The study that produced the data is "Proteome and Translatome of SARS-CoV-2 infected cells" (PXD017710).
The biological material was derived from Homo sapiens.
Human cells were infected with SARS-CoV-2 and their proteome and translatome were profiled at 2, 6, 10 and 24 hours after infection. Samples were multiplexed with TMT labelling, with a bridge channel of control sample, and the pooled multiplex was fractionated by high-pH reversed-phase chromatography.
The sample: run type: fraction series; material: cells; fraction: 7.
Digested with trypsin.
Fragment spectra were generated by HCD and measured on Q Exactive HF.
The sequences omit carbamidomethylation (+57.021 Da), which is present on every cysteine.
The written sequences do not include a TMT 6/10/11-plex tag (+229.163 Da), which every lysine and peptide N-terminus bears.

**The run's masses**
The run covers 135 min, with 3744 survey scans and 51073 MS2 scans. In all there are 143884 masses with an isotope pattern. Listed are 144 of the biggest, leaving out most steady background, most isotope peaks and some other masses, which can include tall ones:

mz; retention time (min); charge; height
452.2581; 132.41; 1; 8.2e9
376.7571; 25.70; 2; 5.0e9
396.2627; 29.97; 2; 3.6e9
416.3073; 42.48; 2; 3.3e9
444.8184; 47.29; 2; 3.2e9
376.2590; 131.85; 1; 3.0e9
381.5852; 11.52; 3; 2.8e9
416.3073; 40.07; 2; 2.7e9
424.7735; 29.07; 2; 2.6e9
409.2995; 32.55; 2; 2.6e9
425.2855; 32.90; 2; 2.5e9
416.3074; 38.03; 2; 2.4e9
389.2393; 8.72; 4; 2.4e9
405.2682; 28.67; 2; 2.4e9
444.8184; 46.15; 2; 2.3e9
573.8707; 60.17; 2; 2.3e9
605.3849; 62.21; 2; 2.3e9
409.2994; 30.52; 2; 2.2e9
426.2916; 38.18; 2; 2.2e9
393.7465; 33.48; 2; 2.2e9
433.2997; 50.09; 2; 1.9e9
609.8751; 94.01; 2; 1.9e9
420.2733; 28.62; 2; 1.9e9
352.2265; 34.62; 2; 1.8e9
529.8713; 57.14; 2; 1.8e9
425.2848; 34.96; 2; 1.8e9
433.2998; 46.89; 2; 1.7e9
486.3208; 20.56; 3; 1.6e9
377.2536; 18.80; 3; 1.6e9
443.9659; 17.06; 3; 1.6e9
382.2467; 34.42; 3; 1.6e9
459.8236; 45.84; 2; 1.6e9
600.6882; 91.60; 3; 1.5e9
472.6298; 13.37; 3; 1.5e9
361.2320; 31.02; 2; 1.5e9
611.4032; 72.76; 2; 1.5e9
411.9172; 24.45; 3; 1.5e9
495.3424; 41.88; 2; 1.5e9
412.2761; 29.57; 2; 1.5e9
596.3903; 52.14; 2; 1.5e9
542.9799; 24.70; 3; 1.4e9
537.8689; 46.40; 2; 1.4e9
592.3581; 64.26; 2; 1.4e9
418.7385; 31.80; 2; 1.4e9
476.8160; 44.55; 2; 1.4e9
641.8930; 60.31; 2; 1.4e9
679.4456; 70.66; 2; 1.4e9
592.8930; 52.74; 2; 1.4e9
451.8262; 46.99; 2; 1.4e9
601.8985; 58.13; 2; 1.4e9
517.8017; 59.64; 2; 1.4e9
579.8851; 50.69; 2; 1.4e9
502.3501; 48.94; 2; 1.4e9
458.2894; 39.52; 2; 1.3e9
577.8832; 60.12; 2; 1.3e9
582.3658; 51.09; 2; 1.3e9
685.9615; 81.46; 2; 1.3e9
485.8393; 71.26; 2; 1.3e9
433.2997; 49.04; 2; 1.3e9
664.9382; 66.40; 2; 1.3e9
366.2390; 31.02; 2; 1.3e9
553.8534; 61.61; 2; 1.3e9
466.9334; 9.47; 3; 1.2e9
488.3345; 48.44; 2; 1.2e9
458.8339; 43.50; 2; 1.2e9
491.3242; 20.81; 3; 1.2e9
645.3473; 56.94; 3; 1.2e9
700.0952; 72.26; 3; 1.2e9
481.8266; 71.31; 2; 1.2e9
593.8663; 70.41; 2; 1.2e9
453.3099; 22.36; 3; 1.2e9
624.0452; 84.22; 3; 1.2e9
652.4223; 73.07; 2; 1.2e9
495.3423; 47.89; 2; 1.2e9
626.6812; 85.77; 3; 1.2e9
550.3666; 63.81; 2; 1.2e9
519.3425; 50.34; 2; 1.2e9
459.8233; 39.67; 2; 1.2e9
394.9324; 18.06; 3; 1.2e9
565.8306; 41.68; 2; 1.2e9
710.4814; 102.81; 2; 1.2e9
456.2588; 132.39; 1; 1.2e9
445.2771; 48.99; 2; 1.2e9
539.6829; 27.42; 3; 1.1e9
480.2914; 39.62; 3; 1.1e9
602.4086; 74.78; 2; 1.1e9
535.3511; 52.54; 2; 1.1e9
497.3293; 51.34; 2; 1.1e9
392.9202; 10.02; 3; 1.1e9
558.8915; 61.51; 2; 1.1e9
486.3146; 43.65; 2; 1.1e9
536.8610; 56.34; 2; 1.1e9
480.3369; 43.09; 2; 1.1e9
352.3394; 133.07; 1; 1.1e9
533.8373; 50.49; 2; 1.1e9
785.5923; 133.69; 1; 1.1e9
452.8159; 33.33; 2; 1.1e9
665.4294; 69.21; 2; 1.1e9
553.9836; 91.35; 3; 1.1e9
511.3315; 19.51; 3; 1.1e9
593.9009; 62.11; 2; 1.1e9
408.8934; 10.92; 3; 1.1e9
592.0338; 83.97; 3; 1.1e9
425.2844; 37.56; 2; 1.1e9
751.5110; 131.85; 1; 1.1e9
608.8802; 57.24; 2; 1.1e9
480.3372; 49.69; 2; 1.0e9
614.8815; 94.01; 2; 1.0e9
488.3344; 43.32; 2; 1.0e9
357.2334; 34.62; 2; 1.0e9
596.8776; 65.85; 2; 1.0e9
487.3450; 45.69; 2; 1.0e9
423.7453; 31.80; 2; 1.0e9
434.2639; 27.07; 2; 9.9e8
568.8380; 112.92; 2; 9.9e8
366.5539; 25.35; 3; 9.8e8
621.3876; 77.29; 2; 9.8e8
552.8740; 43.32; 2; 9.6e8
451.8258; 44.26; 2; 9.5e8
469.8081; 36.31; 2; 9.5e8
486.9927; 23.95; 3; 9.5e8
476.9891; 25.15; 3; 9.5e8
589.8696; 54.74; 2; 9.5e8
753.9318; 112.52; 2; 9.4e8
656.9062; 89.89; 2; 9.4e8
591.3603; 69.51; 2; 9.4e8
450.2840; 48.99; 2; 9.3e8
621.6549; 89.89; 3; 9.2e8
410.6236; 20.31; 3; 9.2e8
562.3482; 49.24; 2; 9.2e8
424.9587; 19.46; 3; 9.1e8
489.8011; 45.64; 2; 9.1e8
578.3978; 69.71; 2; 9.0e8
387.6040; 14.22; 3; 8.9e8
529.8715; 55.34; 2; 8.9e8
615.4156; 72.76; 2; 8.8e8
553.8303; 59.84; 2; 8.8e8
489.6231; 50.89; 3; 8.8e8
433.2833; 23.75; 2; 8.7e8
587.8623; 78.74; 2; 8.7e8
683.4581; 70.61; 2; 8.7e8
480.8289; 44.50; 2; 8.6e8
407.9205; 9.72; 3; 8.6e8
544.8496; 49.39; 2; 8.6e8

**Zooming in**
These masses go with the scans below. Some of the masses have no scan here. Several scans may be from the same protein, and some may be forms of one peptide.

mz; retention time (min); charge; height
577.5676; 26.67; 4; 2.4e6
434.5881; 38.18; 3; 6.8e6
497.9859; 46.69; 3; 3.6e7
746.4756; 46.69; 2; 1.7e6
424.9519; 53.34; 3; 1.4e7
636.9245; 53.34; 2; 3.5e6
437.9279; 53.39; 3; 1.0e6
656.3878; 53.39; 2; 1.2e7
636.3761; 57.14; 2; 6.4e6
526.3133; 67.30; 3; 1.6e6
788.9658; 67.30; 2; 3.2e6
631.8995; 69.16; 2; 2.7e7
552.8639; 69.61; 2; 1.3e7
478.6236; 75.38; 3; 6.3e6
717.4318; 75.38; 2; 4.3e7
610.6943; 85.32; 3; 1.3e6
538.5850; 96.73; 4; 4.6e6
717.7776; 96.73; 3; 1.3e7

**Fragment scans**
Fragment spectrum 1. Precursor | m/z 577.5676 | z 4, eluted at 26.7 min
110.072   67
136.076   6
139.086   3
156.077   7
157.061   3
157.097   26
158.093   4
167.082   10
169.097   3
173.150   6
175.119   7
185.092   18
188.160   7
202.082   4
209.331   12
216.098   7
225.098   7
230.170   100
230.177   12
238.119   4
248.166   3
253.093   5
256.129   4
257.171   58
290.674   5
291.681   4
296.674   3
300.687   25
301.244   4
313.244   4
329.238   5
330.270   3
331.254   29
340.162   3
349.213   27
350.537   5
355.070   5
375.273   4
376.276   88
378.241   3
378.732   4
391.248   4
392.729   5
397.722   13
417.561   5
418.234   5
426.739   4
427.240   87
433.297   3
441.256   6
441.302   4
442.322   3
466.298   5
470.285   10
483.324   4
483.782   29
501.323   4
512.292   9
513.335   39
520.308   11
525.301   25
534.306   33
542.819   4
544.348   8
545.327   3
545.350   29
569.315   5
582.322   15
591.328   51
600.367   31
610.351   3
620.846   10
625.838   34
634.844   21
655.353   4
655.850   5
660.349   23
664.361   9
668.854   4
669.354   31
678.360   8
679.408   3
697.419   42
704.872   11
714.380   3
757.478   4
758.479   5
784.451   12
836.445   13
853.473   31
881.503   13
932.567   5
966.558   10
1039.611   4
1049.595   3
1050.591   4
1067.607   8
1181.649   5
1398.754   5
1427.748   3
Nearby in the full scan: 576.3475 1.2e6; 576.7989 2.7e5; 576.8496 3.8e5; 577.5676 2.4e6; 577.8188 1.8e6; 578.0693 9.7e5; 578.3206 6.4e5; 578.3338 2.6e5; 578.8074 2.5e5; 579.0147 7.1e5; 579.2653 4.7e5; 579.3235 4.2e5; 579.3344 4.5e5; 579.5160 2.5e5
Rank 1: PRPSADLTNSSAPSPSHK, 0.99
Annotated peaks:
* 376.276 = y1
* 513.335 = y2
* 257.171 = y2++
* 600.367 = y3
* 300.687 = y3++
* 697.419 = y4
* 349.213 = y4++
* 784.451 = y5
* 392.729 = y5++
* 881.503 = y6
* 441.256 = y6++
* 483.324 = b2
* 853.473 = b6
* 427.240 = b6++
* 966.558 = b7
* 483.782 = b7++
* 1067.607 = b8
* 534.306 = b8++
* 1181.649 = b9
* 591.328 = b9++
* 634.844 = b10++
* 678.360 = b11++
* 291.681 = y3-H2O++
* 679.408 = y4-H2O
* 466.298 = b2-NH3
* 836.445 = b6-NH3
* 418.234 = b6-H2O++
* 1049.595 = b8-H2O
* 525.301 = b8-H2O++
* 582.322 = b9-H2O++
* 625.838 = b10-H2O++
* 669.354 = b11-H2O++
* 704.872 = b12-H2O++
* 1039.611 = a8
* 157.097 = internal PS-CO
* 167.082 = internal PS-H2O
* 169.097 = internal AP
* 185.092 = internal PS
* 202.082 = internal NS
* 216.098 = internal TN
* 225.098 = internal SH
* 238.119 = internal PSA-H2O
* 256.129 = internal PSA
* 110.072 = immonium H
* 230.170 = intact tag
* 1050.591 = b8-H2O 13C

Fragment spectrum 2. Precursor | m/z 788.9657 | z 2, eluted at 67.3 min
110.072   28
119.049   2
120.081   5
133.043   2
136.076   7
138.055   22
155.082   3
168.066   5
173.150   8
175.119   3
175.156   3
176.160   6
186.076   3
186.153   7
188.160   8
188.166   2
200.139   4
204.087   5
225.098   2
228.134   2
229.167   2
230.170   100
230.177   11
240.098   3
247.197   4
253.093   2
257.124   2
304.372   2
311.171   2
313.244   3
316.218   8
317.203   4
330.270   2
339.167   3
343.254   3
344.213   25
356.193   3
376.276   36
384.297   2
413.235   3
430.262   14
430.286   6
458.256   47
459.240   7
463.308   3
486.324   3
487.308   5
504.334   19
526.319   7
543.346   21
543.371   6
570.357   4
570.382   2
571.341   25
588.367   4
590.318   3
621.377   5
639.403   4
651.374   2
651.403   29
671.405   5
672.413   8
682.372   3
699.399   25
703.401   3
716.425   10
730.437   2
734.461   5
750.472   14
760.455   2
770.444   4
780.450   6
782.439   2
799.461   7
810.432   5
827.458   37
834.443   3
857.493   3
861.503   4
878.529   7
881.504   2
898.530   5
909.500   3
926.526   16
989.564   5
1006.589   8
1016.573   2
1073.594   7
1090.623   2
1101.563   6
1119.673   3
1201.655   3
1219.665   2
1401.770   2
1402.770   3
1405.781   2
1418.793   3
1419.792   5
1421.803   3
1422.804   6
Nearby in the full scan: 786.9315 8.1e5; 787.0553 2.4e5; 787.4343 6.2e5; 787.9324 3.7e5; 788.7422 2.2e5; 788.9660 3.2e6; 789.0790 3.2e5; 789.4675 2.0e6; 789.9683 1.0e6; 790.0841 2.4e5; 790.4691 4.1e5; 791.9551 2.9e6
Rank 1: NNIQQVFQK, 0.99
Annotated peaks:
* 376.276 = y1
* 504.334 = y2
* 651.403 = y3
* 750.472 = y4
* 878.529 = y5
* 1006.589 = y6
* 1119.673 = y7
* 344.213 = b1
* 458.256 = b2
* 571.341 = b3
* 699.399 = b4
* 827.458 = b5
* 926.526 = b6
* 1073.594 = b7
* 1201.655 = b8
* 486.324 = y2-H2O
* 487.308 = y2-NH3
* 861.503 = y5-NH3
* 989.564 = y6-NH3
* 682.372 = b4-NH3
* 810.432 = b5-NH3
* 909.500 = b6-NH3
* 316.218 = a1
* 430.262 = a2
* 543.346 = a3
* 671.405 = a4
* 799.461 = a5
* 898.530 = a6
* 780.450 = prec-NH3++
* 200.139 = internal NI-CO
* 228.134 = internal NI
* 257.124 = internal QQ
* 356.193 = internal NIQ
* 120.081 = immonium F
* 230.170 = intact tag

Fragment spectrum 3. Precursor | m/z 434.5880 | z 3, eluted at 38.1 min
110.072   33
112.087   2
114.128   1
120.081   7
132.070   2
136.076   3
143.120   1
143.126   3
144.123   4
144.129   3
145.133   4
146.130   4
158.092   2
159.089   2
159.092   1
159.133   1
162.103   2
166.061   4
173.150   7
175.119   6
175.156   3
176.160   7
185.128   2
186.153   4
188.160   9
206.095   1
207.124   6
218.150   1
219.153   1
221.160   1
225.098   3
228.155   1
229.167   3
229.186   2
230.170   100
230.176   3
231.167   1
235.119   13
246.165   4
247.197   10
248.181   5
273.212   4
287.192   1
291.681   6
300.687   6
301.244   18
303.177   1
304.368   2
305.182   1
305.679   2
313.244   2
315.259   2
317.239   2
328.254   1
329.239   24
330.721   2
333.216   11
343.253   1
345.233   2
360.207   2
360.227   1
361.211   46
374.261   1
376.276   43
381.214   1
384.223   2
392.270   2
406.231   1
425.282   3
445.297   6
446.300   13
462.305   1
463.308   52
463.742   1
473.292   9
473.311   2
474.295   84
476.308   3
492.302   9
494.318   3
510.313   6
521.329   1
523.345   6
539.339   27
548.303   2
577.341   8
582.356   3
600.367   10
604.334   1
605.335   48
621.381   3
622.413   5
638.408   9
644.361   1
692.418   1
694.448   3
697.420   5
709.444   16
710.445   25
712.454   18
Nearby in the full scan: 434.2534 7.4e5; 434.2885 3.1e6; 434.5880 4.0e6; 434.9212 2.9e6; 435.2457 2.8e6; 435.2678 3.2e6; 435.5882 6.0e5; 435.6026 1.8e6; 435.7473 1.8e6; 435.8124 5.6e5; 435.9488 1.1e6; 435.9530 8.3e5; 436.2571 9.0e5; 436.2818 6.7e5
Rank 1: MLMPHSK, 0.99
Annotated peaks:
* 376.276 = y1
* 463.308 = y2
* 600.367 = y3
* 300.687 = y3++
* 697.420 = y4
* 361.211 = b1
* 474.295 = b2
* 605.335 = b3
* 463.742 = b6++
* 445.297 = y2-H2O
* 582.356 = y3-H2O
* 291.681 = y3-H2O++
* 333.216 = a1
* 446.300 = a2
* 577.341 = a3
* 207.124 = internal PH-CO
* 225.098 = internal HS
* 235.119 = internal PH
* 110.072 = immonium H
* 230.170 = intact tag

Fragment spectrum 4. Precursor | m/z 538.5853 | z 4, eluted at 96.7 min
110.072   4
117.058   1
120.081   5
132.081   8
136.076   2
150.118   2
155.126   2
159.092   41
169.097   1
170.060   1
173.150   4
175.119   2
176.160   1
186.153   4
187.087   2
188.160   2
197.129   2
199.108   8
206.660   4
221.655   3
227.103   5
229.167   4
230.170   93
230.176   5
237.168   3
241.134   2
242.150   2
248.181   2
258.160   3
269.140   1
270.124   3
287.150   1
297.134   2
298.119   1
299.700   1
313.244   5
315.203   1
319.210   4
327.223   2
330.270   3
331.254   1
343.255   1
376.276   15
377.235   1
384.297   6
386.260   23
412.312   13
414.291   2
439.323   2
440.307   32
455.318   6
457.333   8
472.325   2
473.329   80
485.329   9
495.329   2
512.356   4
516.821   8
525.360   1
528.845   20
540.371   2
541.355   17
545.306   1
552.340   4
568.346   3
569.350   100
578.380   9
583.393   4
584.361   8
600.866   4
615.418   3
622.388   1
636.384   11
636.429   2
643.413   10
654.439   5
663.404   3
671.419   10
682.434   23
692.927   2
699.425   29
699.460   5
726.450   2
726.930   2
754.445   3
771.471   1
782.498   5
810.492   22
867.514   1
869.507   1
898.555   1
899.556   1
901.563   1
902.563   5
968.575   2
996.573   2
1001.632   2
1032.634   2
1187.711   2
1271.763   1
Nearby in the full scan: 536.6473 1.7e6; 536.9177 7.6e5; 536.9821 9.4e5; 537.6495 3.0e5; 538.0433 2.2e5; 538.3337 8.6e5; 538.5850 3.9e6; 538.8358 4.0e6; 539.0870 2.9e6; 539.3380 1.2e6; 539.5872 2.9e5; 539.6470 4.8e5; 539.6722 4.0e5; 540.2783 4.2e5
Rank 1: PIEIQWVKPEPK, 0.99
Annotated peaks:
* 376.276 = y1
* 473.329 = y2
* 237.168 = y2++
* 699.425 = y4
* 528.845 = y5++
* 578.380 = y6++
* 671.419 = y7++
* 327.223 = b1
* 440.307 = b2
* 569.350 = b3
* 682.434 = b4
* 810.492 = b5
* 996.573 = b6
* 455.318 = y2-H2O
* 584.361 = y3-H2O
* 726.930 = y8-NH3++
* 412.312 = a2
* 541.355 = a3
* 654.439 = a4
* 782.498 = a5
* 968.575 = a6
* 199.108 = internal PE-CO
* 227.103 = internal PE
* 242.150 = internal IQ
* 457.333 = internal VK
* 643.413 = internal WVK
* 771.471 = internal QWVK
* 159.092 = immonium W
* 230.170 = intact tag

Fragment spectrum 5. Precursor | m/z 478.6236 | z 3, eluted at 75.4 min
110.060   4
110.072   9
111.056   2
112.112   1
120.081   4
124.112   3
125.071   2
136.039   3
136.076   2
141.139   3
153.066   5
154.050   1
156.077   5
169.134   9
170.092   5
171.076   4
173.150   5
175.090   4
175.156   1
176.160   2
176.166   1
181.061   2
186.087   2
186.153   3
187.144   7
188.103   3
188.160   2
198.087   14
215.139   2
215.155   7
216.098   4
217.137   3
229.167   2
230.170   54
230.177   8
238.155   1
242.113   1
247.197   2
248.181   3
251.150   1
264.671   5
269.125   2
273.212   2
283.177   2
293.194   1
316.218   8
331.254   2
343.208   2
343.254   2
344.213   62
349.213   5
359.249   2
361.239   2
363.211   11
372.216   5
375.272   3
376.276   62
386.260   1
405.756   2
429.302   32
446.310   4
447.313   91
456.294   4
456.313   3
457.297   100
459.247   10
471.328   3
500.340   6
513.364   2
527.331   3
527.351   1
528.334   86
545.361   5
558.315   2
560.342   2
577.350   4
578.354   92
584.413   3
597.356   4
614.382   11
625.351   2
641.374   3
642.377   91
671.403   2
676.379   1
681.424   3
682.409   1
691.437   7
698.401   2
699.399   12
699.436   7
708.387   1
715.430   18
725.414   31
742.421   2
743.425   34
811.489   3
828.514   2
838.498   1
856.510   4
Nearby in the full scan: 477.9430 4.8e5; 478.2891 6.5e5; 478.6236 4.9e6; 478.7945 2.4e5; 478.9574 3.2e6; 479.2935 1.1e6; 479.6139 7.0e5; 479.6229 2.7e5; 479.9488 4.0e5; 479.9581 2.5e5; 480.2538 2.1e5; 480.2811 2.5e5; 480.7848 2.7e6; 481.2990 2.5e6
Rank 1: NIANTLMAK, 0.99
Annotated peaks:
* 376.276 = y1
* 447.313 = y2
* 578.354 = y3
* 691.437 = y4
* 344.213 = b1
* 457.297 = b2
* 528.334 = b3
* 642.377 = b4
* 743.425 = b5
* 856.510 = b6
* 359.249 = y1-NH3
* 560.342 = y3-H2O
* 625.351 = b4-NH3
* 725.414 = b5-H2O
* 838.498 = b6-H2O
* 316.218 = a1
* 429.302 = a2
* 500.340 = a3
* 614.382 = a4
* 715.430 = a5
* 828.514 = a6
* 186.087 = internal AN
* 187.144 = internal TL-CO
* 188.103 = internal NT-CO
* 198.087 = internal NT-H2O
* 215.139 = internal TL
* 216.098 = internal NT
* 230.170 = intact tag

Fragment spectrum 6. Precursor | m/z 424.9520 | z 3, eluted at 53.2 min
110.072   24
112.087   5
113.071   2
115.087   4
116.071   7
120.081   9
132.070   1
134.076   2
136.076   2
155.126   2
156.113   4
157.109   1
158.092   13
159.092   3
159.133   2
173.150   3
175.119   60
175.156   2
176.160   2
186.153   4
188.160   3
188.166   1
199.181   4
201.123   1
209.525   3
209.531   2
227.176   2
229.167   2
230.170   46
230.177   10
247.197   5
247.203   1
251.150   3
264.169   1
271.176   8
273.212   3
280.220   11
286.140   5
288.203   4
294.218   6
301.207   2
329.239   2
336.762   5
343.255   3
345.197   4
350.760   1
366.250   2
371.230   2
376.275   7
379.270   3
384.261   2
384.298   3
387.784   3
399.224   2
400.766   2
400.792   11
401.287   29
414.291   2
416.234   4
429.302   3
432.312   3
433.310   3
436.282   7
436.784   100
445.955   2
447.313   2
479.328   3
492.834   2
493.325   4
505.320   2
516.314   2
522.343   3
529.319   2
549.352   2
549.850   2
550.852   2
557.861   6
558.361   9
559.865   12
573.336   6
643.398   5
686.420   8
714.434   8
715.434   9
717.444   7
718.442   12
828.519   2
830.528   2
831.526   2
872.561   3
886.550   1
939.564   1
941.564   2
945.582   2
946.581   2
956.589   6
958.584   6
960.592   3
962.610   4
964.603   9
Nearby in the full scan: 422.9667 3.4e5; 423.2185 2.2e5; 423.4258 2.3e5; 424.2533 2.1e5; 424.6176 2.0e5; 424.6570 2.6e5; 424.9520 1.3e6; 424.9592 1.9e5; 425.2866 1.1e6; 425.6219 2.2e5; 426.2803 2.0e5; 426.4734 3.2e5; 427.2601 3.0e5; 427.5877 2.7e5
Rank 1: KIGDILR, 0.99
Annotated peaks:
* 175.119 = y1
* 288.203 = y2
* 401.287 = y3
* 516.314 = y4
* 573.336 = y5
* 686.420 = y6
* 294.218 = b1++
* 350.760 = b2++
* 379.270 = b3++
* 872.561 = b4
* 436.784 = b4++
* 493.325 = b5++
* 157.109 = y1-H2O
* 158.092 = y1-NH3
* 271.176 = y2-NH3
* 384.261 = y3-NH3
* 286.140 = internal IGD
* 399.224 = internal IGDI
* 112.087 = immonium R-NH3
* 230.170 = intact tag

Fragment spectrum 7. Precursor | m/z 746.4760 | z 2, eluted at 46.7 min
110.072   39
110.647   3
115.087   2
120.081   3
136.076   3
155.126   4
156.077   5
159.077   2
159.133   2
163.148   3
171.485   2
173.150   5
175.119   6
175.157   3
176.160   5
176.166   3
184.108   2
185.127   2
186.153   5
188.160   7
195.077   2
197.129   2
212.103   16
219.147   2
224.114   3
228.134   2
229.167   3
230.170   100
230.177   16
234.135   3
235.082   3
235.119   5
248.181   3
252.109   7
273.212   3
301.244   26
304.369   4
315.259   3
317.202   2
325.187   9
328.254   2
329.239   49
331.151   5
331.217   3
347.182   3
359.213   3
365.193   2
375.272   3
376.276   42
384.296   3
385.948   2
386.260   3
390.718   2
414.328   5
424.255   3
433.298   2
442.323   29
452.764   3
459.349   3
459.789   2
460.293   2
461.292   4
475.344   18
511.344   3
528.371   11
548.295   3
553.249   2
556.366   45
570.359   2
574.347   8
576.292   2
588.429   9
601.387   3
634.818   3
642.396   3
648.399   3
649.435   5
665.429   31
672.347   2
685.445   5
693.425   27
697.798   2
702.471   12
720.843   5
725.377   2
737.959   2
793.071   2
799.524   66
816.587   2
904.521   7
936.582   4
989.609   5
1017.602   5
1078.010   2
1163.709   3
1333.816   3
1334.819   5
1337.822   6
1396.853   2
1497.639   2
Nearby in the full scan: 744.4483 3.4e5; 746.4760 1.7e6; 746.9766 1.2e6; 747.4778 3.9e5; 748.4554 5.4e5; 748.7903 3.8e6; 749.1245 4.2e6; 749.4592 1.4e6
Rank 1: VLNHPNIVK, 0.99
Annotated peaks:
* 376.276 = y1
* 475.344 = y2
* 588.429 = y3
* 702.471 = y4
* 799.524 = y5
* 936.582 = y6
* 1163.709 = y8
* 329.239 = b1
* 442.323 = b2
* 556.366 = b3
* 693.425 = b4
* 904.521 = b6
* 452.764 = b6++
* 1017.602 = b7
* 685.445 = y4-NH3
* 301.244 = a1
* 414.328 = a2
* 528.371 = a3
* 665.429 = a4
* 989.609 = a7
* 737.959 = prec-NH3++
* 184.108 = internal PN-CO
* 212.103 = internal PN
* 224.114 = internal NH-CO
* 228.134 = internal LN
* 235.119 = internal HP
* 252.109 = internal NH
* 325.187 = internal PNI
* 365.193 = internal LNH
* 424.255 = internal PNIV
* 110.072 = immonium H
* 230.170 = intact tag

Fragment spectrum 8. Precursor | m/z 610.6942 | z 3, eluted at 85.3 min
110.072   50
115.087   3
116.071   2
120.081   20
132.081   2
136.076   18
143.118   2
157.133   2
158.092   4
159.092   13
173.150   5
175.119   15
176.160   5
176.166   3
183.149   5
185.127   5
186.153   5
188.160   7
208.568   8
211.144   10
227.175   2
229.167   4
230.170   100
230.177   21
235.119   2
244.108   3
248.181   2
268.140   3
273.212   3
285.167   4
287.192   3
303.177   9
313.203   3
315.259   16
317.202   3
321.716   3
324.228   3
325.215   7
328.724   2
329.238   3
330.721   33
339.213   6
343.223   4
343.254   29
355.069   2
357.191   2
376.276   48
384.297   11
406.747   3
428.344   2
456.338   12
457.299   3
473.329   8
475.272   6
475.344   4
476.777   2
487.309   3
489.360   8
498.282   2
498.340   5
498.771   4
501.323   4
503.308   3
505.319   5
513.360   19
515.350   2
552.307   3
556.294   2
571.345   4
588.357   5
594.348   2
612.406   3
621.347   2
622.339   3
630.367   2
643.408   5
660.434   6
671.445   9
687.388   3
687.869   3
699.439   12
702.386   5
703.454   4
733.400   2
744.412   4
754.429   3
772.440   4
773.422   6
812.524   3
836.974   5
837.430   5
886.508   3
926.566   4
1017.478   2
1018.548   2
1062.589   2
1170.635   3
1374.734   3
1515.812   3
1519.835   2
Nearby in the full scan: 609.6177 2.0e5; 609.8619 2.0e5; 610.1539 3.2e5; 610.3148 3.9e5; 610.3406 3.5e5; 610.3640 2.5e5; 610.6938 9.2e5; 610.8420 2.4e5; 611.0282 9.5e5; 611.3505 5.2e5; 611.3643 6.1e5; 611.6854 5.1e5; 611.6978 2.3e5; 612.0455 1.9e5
Rank 1: LIGWLNEDQRK, 0.99
Annotated peaks:
* 376.276 = y1
* 660.434 = y3
* 330.721 = y3++
* 1018.548 = y6
* 1374.734 = y9
* 687.869 = y9++
* 744.412 = y10++
* 343.254 = b1
* 456.338 = b2
* 513.360 = b3
* 699.439 = b4
* 812.524 = b5
* 926.566 = b6
* 1170.635 = b8
* 515.350 = y2-NH3
* 643.408 = y3-NH3
* 315.259 = a1
* 428.344 = a2
* 671.445 = a4
* 357.191 = internal IGW
* 159.092 = immonium W
* 230.170 = intact tag

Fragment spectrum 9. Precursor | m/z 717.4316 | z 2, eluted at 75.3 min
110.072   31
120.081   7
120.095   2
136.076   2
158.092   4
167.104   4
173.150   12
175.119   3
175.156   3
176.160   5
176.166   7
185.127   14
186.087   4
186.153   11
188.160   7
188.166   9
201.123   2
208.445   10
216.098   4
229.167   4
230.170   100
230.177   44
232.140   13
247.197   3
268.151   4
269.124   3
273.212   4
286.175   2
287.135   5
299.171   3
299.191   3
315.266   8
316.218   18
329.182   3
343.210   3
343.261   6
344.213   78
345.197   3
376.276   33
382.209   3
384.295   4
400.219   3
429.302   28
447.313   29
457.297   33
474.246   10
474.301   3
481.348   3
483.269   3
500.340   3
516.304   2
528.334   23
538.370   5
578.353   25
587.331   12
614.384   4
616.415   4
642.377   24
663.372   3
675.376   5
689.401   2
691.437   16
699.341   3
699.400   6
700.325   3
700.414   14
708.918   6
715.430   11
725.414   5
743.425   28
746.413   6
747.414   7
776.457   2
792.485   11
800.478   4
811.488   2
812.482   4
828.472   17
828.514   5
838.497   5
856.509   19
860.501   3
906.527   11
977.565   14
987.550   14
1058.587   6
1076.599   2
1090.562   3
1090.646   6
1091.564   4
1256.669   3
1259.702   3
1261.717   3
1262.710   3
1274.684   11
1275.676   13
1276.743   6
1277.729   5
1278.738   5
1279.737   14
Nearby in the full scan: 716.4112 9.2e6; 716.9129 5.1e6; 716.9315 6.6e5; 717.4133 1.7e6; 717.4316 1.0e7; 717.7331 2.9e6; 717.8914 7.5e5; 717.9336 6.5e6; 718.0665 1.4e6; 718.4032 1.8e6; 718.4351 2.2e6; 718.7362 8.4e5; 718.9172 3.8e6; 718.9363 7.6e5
The same neutral mass as scan 5, at another charge and at about the same time. Recurring here: scan 5's b3, b4, b5, b6, y1, y2, y3 and y4.
Rank 1: NIANTLMAK, 0.99
Annotated peaks:
* 376.276 = y1
* 447.313 = y2
* 578.353 = y3
* 691.437 = y4
* 792.485 = y5
* 906.527 = y6
* 977.565 = y7
* 1090.646 = y8
* 344.213 = b1
* 457.297 = b2
* 528.334 = b3
* 642.377 = b4
* 743.425 = b5
* 856.509 = b6
* 987.550 = b7
* 1058.587 = b8
* 725.414 = b5-H2O
* 838.497 = b6-H2O
* 316.218 = a1
* 429.302 = a2
* 500.340 = a3
* 614.384 = a4
* 715.430 = a5
* 828.514 = a6
* 708.918 = prec-NH3++
* 158.092 = internal AN-CO
* 185.127 = internal IA
* 186.087 = internal AN
* 216.098 = internal NT
* 269.124 = internal ANT-H2O
* 287.135 = internal ANT
* 299.171 = internal IAN
* 329.182 = internal NTL
* 400.219 = internal IANT
* 230.170 = intact tag

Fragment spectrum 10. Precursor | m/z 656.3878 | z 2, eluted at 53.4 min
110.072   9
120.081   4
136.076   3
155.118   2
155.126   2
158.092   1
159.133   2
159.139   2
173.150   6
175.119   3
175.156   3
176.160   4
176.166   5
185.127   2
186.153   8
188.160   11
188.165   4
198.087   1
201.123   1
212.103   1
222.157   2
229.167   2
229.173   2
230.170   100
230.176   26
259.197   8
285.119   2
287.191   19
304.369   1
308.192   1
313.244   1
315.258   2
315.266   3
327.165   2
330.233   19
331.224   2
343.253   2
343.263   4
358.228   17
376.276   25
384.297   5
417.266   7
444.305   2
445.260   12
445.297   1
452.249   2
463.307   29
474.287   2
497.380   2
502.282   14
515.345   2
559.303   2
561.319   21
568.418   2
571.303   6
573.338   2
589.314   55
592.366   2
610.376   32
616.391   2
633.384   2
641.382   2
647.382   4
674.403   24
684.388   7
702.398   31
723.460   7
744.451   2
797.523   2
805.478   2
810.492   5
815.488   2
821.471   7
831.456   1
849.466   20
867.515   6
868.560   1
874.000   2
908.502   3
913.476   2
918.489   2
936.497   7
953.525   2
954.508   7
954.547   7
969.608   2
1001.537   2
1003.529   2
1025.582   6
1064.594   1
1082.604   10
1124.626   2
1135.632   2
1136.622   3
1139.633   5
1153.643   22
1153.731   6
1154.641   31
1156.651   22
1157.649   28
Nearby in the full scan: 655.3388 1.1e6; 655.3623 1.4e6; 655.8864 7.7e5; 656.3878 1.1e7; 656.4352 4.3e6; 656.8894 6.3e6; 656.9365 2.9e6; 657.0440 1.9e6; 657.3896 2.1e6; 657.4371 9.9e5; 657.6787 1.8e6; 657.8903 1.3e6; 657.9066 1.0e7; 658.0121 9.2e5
Rank 1: GASGSIFSK, 0.99
Annotated peaks:
* 376.276 = y1
* 463.307 = y2
* 610.376 = y3
* 723.460 = y4
* 810.492 = y5
* 867.515 = y6
* 954.547 = y7
* 1025.582 = y8
* 287.191 = b1
* 358.228 = b2
* 445.260 = b3
* 502.282 = b4
* 589.314 = b5
* 702.398 = b6
* 849.466 = b7
* 936.497 = b8
* 445.297 = y2-H2O
* 592.366 = y3-H2O
* 571.303 = b5-H2O
* 684.388 = b6-H2O
* 831.456 = b7-H2O
* 918.489 = b8-H2O
* 259.197 = a1
* 330.233 = a2
* 417.266 = a3
* 474.287 = a4
* 561.319 = a5
* 674.403 = a6
* 821.471 = a7
* 908.502 = a8
* 647.382 = prec-H2O++
* 201.123 = internal SI
* 120.081 = immonium F
* 230.170 = intact tag

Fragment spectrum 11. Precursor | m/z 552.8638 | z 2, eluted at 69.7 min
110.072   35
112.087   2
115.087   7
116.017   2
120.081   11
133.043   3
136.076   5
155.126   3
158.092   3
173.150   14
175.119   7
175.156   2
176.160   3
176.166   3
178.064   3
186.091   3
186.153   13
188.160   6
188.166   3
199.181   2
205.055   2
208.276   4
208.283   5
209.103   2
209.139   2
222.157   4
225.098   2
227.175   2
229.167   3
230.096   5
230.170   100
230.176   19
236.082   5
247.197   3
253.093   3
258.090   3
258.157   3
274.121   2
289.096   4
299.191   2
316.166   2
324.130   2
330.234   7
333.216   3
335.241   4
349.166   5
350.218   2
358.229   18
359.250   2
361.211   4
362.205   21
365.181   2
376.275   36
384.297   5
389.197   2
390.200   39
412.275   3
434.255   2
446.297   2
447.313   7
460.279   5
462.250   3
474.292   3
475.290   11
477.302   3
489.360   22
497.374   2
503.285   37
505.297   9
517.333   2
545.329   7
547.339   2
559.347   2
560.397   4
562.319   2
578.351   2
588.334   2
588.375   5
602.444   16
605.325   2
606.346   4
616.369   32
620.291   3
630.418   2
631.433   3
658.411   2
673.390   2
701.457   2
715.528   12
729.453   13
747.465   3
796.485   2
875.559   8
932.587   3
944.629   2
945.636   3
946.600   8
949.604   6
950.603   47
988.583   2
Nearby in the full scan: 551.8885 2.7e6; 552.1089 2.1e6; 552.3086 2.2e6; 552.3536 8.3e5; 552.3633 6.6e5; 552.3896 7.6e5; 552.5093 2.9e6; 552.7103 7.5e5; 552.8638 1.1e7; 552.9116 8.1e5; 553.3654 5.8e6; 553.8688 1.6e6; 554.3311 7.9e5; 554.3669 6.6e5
Rank 1: no peptide assigned

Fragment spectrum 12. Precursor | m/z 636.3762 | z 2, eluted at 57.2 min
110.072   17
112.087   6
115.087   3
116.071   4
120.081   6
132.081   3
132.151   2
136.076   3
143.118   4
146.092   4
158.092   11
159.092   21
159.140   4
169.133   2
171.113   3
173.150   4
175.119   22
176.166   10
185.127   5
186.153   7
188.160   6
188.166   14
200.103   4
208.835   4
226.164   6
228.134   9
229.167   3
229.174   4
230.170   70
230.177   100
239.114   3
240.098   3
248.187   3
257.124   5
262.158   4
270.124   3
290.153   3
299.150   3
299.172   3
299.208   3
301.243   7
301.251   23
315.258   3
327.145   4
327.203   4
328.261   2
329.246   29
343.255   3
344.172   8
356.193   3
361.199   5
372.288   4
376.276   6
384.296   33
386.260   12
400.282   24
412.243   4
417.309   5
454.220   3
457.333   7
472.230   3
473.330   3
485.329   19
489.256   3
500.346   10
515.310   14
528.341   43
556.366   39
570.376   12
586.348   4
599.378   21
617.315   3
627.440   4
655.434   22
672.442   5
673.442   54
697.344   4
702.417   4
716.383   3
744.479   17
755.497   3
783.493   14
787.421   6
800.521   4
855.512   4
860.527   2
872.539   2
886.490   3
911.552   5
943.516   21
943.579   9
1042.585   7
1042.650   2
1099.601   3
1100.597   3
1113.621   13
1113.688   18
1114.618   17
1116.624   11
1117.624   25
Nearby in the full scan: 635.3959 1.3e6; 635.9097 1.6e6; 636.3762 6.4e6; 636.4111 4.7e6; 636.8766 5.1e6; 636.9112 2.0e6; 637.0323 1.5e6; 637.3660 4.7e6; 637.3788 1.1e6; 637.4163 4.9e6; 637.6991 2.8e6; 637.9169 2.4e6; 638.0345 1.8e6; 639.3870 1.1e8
Rank 1: VGVAVQQWR, 0.99
Annotated peaks:
* 175.119 = y1
* 361.199 = y2
* 489.256 = y3
* 617.315 = y4
* 716.383 = y5
* 787.421 = y6
* 886.490 = y7
* 943.516 = y8
* 386.260 = b2
* 485.329 = b3
* 556.366 = b4
* 655.434 = b5
* 783.493 = b6
* 911.552 = b7
* 158.092 = y1-NH3
* 344.172 = y2-NH3
* 472.230 = y3-NH3
* 301.243 = a1
* 457.333 = a3
* 627.440 = a5
* 755.497 = a6
* 228.134 = internal GVA
* 299.172 = internal AVQ
* 327.203 = internal GVAV
* 356.193 = internal VQQ
* 112.087 = immonium R-NH3
* 159.092 = immonium W
* 230.170 = intact tag

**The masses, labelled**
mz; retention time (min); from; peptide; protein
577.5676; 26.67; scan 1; PRPSADLTNSSAPSPSHK; MARK2
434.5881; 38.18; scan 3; MLMPHSK; BRIX1
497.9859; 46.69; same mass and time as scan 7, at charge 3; VLNHPNIVK; MARK2
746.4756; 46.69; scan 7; VLNHPNIVK; MARK2
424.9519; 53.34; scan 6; KIGDILR; PRPF6
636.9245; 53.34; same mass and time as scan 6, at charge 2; KIGDILR; PRPF6
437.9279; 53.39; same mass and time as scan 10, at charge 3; GASGSIFSK; MARK2
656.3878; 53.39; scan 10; GASGSIFSK; MARK2
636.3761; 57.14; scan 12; VGVAVQQWR; LTN1
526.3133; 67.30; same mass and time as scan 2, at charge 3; NNIQQVFQK; COG3
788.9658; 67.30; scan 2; NNIQQVFQK; COG3
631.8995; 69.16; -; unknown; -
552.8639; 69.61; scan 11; unknown; -
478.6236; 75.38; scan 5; NIANTLMAK; PRPF6
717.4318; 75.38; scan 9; NIANTLMAK; PRPF6
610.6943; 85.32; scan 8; LIGWLNEDQRK; LTN1
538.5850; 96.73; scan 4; PIEIQWVKPEPK; BRIX1
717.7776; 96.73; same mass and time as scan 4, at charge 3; PIEIQWVKPEPK; BRIX1

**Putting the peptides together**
- Scans 1, 7 and 10: 3 peptides of Serine/threonine-protein kinase MARK2 (MARK2, Q7KZI7). These scans cover residues 106-114, 377-394 and 629-637 of its 788 residues.
- Scans 3 and 4: 2 peptides of Ribosome biogenesis protein BRX1 homolog (BRIX1, Q8TDN6). These scans cover residues 83-89 and 315-326 of its 353 residues.
- Scans 5, 6 and 9: 2 peptides of Pre-mRNA-processing factor 6 (PRPF6, O94906). These scans cover residues 794-802 and 925-931 of its 941 residues.
- Scans 8 and 12: 2 peptides of E3 ubiquitin-protein ligase listerin (LTN1, O94822). These scans cover residues 666-676 and 1669-1677 of its 1766 residues.